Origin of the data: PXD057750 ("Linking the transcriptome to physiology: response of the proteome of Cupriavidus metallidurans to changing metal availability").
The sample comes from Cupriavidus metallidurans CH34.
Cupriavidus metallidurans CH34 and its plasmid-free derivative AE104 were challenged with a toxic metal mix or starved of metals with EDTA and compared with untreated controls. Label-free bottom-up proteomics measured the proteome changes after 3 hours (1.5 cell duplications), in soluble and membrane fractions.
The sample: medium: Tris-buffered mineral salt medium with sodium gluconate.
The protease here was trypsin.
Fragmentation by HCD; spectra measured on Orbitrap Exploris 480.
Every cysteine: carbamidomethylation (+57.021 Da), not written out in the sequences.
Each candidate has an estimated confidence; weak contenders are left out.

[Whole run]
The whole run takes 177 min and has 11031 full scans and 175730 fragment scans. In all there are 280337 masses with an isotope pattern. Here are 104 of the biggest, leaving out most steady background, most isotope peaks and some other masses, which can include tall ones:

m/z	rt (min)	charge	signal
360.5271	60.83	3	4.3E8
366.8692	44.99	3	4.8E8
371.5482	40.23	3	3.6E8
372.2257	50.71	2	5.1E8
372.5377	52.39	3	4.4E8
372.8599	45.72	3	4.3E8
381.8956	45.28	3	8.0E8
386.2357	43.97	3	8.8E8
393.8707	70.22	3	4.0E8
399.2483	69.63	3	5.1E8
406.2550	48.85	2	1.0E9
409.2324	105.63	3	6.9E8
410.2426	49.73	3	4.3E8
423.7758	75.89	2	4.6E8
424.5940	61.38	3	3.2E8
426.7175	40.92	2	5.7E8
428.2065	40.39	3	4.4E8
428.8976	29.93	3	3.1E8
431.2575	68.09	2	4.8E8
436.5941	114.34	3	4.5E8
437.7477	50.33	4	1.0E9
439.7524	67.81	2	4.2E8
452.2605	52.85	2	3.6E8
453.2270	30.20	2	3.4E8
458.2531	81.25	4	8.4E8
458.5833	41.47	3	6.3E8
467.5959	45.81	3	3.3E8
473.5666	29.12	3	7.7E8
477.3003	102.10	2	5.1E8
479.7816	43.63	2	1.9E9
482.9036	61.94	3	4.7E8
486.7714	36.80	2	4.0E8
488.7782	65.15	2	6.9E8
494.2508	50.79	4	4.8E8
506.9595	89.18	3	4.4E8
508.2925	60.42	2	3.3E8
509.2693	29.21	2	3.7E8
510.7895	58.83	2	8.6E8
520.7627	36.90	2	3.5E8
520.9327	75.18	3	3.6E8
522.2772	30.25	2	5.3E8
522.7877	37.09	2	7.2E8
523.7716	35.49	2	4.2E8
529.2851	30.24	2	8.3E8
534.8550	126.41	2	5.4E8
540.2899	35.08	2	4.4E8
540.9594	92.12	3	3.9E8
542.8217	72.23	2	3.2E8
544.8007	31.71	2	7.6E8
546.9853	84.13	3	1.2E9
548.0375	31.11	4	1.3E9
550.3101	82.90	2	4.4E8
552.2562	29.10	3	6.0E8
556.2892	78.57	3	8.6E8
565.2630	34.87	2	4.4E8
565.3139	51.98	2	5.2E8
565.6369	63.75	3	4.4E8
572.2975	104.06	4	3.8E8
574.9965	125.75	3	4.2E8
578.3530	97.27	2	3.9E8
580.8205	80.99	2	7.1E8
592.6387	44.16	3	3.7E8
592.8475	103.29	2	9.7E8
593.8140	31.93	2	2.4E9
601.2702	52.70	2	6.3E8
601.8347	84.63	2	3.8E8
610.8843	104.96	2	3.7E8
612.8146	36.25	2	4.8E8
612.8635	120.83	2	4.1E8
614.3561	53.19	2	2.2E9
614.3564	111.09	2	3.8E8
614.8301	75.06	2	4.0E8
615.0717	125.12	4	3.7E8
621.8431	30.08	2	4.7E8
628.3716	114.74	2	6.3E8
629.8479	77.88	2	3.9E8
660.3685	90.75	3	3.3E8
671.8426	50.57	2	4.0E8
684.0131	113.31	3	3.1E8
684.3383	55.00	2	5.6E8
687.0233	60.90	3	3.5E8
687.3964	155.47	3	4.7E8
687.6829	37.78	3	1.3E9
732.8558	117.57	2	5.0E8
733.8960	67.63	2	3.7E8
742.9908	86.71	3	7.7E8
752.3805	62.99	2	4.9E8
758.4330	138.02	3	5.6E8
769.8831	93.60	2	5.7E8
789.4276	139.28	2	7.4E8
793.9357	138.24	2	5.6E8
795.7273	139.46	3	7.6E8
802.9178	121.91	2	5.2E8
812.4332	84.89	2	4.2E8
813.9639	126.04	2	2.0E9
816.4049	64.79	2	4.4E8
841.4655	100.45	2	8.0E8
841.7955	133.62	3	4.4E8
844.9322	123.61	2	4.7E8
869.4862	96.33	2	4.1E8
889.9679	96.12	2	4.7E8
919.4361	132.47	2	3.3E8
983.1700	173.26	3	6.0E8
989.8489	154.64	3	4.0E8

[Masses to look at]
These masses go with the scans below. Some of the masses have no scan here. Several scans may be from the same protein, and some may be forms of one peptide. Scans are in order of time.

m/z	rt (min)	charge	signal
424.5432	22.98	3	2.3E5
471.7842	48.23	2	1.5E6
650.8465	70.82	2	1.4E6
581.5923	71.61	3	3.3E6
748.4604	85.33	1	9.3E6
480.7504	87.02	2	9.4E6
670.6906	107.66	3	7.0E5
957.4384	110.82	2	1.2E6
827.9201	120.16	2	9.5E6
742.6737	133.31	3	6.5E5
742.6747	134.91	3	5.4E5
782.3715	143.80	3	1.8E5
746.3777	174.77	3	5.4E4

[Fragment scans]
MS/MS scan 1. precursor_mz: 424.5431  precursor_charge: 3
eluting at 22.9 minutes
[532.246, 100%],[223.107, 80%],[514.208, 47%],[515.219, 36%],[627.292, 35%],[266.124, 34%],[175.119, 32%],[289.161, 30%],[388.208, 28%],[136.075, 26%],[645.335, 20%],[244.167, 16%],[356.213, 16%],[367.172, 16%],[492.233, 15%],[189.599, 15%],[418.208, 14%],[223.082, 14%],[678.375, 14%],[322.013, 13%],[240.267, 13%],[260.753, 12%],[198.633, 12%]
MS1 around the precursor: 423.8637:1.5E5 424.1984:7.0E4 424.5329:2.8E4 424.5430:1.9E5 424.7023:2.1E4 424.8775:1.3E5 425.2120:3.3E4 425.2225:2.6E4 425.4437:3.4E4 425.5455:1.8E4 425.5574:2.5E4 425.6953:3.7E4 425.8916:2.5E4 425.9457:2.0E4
Matched peaks: y1+ at 175.119, y2+ at 289.161, y3+ at 418.208, y4+ at 532.246, y5+ at 645.335, b2+ at 266.124, b3+ at 367.172, b4+ at 514.208, b5+ at 627.292, b8++ at 492.233, y4-NH3+ at 515.219
Top hit: HQTM(ox)LINENR
Match probability: 99%
Close rivals: none
From: Probable Fe(2+)-trafficking protein (Rmet_2071, Q1LLM6)

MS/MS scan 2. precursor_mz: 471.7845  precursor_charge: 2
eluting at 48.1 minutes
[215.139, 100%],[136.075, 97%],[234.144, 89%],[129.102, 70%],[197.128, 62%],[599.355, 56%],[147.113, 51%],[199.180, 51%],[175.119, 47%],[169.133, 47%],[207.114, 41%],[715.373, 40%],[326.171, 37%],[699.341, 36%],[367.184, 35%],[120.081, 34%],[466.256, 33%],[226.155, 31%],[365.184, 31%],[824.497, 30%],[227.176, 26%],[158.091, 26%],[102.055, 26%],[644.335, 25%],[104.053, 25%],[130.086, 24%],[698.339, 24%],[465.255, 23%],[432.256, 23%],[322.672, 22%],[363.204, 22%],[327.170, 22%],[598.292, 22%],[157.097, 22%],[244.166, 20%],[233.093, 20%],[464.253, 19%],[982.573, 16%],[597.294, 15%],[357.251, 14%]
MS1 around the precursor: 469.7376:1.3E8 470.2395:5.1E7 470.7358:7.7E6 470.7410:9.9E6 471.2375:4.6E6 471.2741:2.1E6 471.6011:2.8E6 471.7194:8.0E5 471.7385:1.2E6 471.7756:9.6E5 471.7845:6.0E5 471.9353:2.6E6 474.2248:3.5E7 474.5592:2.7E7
Matched peaks: y1+ at 147.113, y2+ at 244.166, y3+ at 357.251, y1-H2O+ at 129.102, y1-NH3+ at 130.086, y2-H2O+ at 226.155, a2+ at 158.091
Top hit: NAVTTVLPK
Match probability: 90%
Close rivals: none
From: Sec translocon accessory complex subunit YajC (yajC, Q1LJ58)

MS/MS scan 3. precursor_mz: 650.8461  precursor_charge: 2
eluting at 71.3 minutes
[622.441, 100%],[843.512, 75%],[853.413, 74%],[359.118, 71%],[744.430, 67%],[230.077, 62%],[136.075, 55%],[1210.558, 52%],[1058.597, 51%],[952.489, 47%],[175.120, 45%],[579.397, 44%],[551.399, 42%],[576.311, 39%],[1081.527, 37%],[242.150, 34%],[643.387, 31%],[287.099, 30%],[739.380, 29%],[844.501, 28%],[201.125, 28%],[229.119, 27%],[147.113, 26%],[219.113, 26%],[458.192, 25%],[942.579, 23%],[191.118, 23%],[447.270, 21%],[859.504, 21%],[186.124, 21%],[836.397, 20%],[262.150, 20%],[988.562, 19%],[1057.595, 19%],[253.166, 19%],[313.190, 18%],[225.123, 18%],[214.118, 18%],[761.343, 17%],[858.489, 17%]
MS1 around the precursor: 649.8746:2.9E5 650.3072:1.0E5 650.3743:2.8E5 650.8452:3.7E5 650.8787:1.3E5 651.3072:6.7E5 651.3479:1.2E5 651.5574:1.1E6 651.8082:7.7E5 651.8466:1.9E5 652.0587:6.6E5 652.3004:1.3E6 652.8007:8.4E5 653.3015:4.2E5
Matched peaks: y1+ at 175.120, y7+ at 643.387, y8+ at 744.430, y9+ at 843.512, y10+ at 942.579, b2+ at 230.077, b3+ at 359.118, b4+ at 458.192
Top hit: NDEVVTAGGILGR
Match probability: 99%
Close rivals: none
From: Sec translocon accessory complex subunit YajC (yajC, Q1LJ58)

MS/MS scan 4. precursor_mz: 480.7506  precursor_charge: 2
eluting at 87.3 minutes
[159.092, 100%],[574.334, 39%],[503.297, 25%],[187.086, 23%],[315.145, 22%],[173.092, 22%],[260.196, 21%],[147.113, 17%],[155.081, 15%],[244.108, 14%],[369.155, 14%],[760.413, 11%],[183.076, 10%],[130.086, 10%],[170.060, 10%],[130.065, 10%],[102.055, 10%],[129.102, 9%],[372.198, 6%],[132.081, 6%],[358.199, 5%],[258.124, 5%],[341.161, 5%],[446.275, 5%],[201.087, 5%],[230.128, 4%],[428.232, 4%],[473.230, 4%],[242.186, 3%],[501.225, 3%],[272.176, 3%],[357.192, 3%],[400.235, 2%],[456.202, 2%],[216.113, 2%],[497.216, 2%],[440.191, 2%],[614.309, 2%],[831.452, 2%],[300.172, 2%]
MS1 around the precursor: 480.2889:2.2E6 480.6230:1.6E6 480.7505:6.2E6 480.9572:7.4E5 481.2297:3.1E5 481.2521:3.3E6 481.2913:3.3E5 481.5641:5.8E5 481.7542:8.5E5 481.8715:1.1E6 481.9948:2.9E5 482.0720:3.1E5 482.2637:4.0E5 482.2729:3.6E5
Matched peaks: y1+ at 147.113, y2+ at 260.196, y3+ at 446.275, y4+ at 503.297, y5+ at 574.334, y6+ at 760.413, y7+ at 831.452, b2+ at 201.087, y1-H2O+ at 129.102, y1-NH3+ at 130.086, y2-H2O+ at 242.186, y6-NH3++ at 372.198, b2-H2O+ at 183.076, b3-H2O+ at 369.155, b4-H2O+ at 440.191, b5-H2O+ at 497.216, a1+ at 102.055, a2+ at 173.092, int. GW-CO at 216.113, int. AW-CO at 230.128, int. GW at 244.108, int. AW at 258.124, int. WL-CO at 272.176, int. WL at 300.172, int. WAG at 315.145, int. GWL at 357.192, int. AGWL at 428.232, int. WAGW at 501.225, W immonium at 159.092
Top hit: EAWAGWLK
Match probability: 99%
Close rivals: none
From: Probable Fe(2+)-trafficking protein (Rmet_2071, Q1LLM6)

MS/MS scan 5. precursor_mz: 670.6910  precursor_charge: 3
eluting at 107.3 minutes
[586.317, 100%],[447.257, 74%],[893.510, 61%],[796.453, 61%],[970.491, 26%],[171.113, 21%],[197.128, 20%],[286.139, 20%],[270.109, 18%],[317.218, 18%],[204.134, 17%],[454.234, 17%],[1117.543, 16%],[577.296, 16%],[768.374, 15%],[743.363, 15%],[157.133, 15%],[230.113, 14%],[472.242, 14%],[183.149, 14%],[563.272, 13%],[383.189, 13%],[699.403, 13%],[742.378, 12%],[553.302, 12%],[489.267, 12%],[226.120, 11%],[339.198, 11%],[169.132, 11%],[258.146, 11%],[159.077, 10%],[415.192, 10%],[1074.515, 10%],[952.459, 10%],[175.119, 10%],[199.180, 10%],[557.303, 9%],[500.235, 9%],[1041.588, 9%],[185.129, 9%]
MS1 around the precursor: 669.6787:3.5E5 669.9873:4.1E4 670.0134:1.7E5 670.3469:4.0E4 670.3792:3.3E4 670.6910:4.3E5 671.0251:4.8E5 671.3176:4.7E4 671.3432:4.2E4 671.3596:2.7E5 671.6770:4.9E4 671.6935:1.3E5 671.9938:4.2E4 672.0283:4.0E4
Matched peaks: y2+ at 204.134, y3+ at 317.218, y5+ at 489.267, y6+ at 586.317, y7+ at 699.403, y8+ at 796.453, y9+ at 893.510, y9++ at 447.257, b7+ at 742.378, b9+ at 970.491, b10+ at 1117.543, y5-NH3+ at 472.242, b3-NH3+ at 339.198, b9-H2O+ at 952.459, int. GL at 171.113, int. KE at 258.146, int. PGD at 270.109, int. GLD at 286.139, int. LPGD at 383.189, int. PPLPGD at 577.296
Top hit: LNKEAEGLDFPPLPGDLGK
Match probability: 99%
Close rivals: none
From: Probable Fe(2+)-trafficking protein (Rmet_2071, Q1LLM6)

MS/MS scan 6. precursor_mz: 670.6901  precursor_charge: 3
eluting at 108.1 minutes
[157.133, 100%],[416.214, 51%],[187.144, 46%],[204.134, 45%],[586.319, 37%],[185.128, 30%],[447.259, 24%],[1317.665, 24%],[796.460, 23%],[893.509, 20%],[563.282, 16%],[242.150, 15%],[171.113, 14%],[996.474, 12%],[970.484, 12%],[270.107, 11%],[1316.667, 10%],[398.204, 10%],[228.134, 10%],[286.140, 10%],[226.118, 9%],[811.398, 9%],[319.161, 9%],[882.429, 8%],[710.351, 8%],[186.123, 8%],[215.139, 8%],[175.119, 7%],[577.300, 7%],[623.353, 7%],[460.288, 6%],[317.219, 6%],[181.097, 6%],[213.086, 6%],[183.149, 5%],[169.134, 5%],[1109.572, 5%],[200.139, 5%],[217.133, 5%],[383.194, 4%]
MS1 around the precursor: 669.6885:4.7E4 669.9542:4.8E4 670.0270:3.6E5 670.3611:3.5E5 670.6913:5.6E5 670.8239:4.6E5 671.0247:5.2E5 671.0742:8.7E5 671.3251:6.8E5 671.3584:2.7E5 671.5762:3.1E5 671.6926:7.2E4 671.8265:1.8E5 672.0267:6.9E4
Same precursor as scan 5. Recurring here: that scan's b9+, y2+, y3+, y6+, y8+, y9+ and y9++.
Matched peaks: y2+ at 204.134, y3+ at 317.219, y6+ at 586.319, y8+ at 796.460, y9+ at 893.509, y9++ at 447.259, b2+ at 228.134, b9+ at 970.484, y2-H2O+ at 186.123, a2+ at 200.139, int. PGD at 270.107, int. GLD at 286.140, int. LPGD at 383.194, int. PPLPGD at 577.300
Top hit: LNKEAEGLDFPPLPGDLGK
Match probability: 90%
Close rivals: none
From: Probable Fe(2+)-trafficking protein (Rmet_2071, Q1LLM6)

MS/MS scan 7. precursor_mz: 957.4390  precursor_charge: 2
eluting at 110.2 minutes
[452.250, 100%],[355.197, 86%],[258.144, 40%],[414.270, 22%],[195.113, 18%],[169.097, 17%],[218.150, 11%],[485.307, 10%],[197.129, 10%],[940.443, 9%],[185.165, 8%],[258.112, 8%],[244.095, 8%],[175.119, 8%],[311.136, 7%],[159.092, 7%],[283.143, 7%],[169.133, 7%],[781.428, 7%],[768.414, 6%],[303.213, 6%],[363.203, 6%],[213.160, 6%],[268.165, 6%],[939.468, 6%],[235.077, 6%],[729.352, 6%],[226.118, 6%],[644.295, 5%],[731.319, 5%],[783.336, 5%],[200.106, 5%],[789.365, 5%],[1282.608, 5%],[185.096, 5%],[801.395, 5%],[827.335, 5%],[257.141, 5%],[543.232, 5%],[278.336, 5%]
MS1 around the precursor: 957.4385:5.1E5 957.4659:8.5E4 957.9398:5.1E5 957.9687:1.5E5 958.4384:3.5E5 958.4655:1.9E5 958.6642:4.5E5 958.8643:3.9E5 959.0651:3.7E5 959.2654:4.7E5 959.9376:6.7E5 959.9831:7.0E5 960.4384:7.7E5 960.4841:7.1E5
Matched peaks: y3+ at 258.144, y4+ at 355.197, y5+ at 452.250, b2+ at 311.136, a2+ at 283.143, int. PA at 169.097, int. VP-CO at 169.133, int. PP at 195.113, int. VP at 197.129, int. DQ at 244.095, int. PPPA at 363.203
Top hit: YFFGDGADQAAGYVPPPAA
Match probability: 60%
Close rivals: another sequence or form, probability 40%
From: Probable Fe(2+)-trafficking protein (Rmet_2071, Q1LLM6), if the peptide is right

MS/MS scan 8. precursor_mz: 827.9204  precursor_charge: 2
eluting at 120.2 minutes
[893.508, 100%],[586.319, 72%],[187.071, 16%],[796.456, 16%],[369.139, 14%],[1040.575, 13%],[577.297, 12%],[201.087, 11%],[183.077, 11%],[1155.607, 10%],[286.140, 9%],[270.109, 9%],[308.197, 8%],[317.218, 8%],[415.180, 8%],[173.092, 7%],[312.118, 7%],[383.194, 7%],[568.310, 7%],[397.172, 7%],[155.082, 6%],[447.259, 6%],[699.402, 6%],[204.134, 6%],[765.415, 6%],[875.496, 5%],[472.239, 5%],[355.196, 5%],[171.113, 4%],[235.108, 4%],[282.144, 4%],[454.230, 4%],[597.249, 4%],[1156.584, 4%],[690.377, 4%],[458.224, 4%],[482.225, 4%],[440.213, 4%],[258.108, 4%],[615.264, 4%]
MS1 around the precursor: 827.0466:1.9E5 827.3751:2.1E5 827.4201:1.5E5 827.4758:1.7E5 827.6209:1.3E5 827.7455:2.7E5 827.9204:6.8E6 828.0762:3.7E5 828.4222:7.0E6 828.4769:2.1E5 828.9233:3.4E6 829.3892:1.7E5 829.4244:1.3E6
Against scan 6, the neutral mass is about 355.22 Da lighter. Shared peaks include scan 6's y2+, y3+, y6+, y8+, y9+ and y9++. Moved by the same mass: scan 6's b9+ to 615.264 (b6+ here).
Matched peaks: y2+ at 204.134, y3+ at 317.218, y6+ at 586.319, y7+ at 699.402, y8+ at 796.456, y9+ at 893.508, y9++ at 447.259, y10+ at 1040.575, y11+ at 1155.607, b2+ at 201.087, b6+ at 615.264, y5-NH3+ at 472.239, y6-H2O+ at 568.310, y9-H2O+ at 875.496, b2-H2O+ at 183.077, b3-H2O+ at 312.118, b4-H2O+ at 369.139, b5-H2O+ at 482.225, b6-H2O+ at 597.249, a2+ at 173.092, int. PG at 155.082, int. GL at 171.113, int. EG at 187.071, int. AEG at 258.108, int. PGD at 270.109, int. GLD at 286.140, int. PPL at 308.197, int. LPGD at 383.194, int. EGLD at 415.180, int. PGDLG at 440.213, int. PPLPGD at 577.297
Top hit: EAEGLDFPPLPGDLGK
Match probability: 99%
Close rivals: none
From: Probable Fe(2+)-trafficking protein (Rmet_2071, Q1LLM6)

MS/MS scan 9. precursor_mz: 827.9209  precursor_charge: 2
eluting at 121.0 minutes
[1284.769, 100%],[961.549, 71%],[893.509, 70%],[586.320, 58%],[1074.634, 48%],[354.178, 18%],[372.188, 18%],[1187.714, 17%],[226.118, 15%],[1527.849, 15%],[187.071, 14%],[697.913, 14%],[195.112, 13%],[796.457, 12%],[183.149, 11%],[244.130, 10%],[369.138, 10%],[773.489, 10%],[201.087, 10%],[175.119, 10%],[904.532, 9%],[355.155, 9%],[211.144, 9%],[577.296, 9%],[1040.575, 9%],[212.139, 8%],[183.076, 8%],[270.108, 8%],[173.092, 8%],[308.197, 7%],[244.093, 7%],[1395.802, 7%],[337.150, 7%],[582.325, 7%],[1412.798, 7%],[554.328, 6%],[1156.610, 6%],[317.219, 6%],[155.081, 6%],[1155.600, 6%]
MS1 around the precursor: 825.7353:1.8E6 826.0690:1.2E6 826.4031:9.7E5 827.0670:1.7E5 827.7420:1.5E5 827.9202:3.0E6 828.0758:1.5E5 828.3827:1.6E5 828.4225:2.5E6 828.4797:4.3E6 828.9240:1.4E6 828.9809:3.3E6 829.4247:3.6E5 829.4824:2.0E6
The same precursor as scan 8. The peaks in common include scan 8's b2+, y3+, y6+, y8+, y9+, y10+ and y11+.
Matched peaks: y3+ at 317.219, y6+ at 586.320, y8+ at 796.457, y9+ at 893.509, y10+ at 1040.575, y11+ at 1155.600, b2+ at 201.087, b2-H2O+ at 183.076, b4-H2O+ at 369.138, a2+ at 173.092, int. PGD at 270.108, int. PPL at 308.197, int. PPLPGD at 577.296, y11+ isotope at 1156.610
Top hit: EAEGLDFPPLPGDLGK
Match probability: 90%
Close rivals: none
From: Probable Fe(2+)-trafficking protein (Rmet_2071, Q1LLM6)

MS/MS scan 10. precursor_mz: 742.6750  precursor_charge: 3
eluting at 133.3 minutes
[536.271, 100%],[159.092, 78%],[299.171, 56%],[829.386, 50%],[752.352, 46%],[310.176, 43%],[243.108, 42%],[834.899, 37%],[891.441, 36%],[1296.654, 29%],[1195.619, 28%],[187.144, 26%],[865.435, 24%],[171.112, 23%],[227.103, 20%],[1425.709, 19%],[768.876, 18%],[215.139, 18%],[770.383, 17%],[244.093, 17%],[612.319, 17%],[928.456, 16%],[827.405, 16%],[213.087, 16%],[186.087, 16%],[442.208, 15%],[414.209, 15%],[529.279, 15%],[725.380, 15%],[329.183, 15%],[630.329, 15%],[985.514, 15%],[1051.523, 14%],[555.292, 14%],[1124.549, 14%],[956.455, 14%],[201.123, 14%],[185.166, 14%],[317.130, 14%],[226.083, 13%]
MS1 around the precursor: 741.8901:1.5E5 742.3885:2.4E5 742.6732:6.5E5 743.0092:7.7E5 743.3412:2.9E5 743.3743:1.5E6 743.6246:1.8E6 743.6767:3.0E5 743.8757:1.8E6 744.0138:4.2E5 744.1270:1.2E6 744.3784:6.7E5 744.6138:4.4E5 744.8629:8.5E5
Matched peaks: y2+ at 310.176, y4+ at 536.271, y6+ at 752.352, y7+ at 865.435, b4+ at 442.208, b5+ at 555.292, b7+ at 770.383, b8+ at 956.455, a2+ at 171.112, int. ISQ at 329.183, W immonium at 159.092
Top hit: TPGWISQWEEM(ox)ITDPEYK
Match probability: 90%
Close rivals: none
From: Citrate synthase (gltA, Q1LKG8)

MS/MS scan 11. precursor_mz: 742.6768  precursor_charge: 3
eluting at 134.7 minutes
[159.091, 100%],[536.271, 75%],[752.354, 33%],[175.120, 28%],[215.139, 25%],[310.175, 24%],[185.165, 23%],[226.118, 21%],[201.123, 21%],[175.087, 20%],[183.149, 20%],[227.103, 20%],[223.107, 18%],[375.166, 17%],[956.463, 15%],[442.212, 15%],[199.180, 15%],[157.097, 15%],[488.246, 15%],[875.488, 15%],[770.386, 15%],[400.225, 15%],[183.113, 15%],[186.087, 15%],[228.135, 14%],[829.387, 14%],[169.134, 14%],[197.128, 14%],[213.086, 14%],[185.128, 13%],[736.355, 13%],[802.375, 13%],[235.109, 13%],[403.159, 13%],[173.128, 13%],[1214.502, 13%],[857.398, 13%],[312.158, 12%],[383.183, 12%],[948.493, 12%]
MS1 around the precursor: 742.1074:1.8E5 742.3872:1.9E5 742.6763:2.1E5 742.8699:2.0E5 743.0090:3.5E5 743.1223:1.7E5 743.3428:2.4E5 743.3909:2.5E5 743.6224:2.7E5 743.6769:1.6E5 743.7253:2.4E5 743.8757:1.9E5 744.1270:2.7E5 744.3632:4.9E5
The same precursor as scan 10. Shared peaks include that scan's b4+, b7+, b8+, y2+, y4+ and y6+.
Matched peaks: y2+ at 310.175, y4+ at 536.271, y6+ at 752.354, b4+ at 442.212, b7+ at 770.386, b8+ at 956.463, a3+ at 228.135, W immonium at 159.091
Top hit: TPGWISQWEEM(ox)ITDPEYK
Match probability: 90%
Close rivals: none
From: Citrate synthase (gltA, Q1LKG8)

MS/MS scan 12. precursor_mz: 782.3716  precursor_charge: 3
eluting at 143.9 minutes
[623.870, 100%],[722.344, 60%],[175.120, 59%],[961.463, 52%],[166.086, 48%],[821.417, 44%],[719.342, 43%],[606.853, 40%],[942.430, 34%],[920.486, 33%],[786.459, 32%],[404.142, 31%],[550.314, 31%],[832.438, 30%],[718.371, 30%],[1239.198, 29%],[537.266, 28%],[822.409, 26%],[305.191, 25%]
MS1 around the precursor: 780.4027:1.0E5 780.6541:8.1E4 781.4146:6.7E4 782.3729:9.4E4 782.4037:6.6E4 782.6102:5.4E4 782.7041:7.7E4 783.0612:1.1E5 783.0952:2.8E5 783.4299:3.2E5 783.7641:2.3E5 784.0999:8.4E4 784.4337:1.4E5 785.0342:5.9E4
Matched peaks: no ion series assigned
Top hit: unidentified

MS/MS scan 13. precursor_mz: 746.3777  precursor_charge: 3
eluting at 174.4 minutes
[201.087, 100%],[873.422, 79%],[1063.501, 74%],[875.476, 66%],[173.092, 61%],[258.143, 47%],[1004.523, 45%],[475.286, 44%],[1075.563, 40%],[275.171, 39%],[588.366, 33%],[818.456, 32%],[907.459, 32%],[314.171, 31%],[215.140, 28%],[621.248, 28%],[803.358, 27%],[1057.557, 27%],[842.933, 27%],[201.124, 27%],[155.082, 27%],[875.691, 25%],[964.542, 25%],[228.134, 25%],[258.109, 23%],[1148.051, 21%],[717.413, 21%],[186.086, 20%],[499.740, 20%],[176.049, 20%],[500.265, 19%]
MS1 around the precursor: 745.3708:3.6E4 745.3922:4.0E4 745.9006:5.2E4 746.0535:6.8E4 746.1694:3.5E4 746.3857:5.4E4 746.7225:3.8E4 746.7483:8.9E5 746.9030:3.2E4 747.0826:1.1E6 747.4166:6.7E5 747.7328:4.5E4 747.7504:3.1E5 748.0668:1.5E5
Matched peaks: y2+ at 275.171, y4+ at 475.286, y5+ at 588.366, y6+ at 717.413, y7+ at 818.456, y8+ at 875.476, y9+ at 1004.523, y10+ at 1075.563, b5+ at 621.248, b9+ at 1063.501, y2-NH3+ at 258.143, y10-H2O+ at 1057.557, b7-H2O+ at 803.358, int. AE-CO at 173.092, int. AE at 201.087, int. VT at 201.124, int. TL at 215.140, int. VQ at 228.134, int. AEG at 258.109
Top hit: VN(deam)ENYVTLEVAEGTEITVQK
Match probability: 60%
Close rivals: VNEN(deam)YVTLEVAEGTEITVQK, probability 30%
From: Sec translocon accessory complex subunit YajC (yajC, Q1LJ58)

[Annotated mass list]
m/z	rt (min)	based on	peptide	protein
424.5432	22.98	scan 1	HQTM(ox)LINENR	Rmet_2071
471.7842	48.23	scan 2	NAVTTVLPK	yajC
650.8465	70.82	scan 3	NDEVVTAGGILGR	yajC
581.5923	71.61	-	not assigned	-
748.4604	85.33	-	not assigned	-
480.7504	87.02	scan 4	EAWAGWLK	Rmet_2071
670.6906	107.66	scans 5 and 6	LNKEAEGLDFPPLPGDLGK	Rmet_2071
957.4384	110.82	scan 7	YFFGDGADQAAGYVPPPAA (uncertain)	Rmet_2071, if the peptide is right
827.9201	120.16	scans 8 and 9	EAEGLDFPPLPGDLGK	Rmet_2071
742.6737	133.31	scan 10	TPGWISQWEEM(ox)ITDPEYK	gltA
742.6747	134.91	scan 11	TPGWISQWEEM(ox)ITDPEYK	gltA
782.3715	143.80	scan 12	not assigned	-
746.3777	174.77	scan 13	VN(deam)ENYVTLEVAEGTEITVQK (uncertain)	yajC

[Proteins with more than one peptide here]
- Scans 1, 4, 5, 6, 8 and 9: 4 peptides of Probable Fe(2+)-trafficking protein (Rmet_2071, Q1LLM6). These scans cover residues 10-28 and 37-54 of its 91 residues. Scan 7 may belong here too.
- Scans 2, 3 and 13: 3 peptides of Sec translocon accessory complex subunit YajC (yajC, Q1LJ58). These scans cover residues 58-70 and 74-102 of its 108 residues.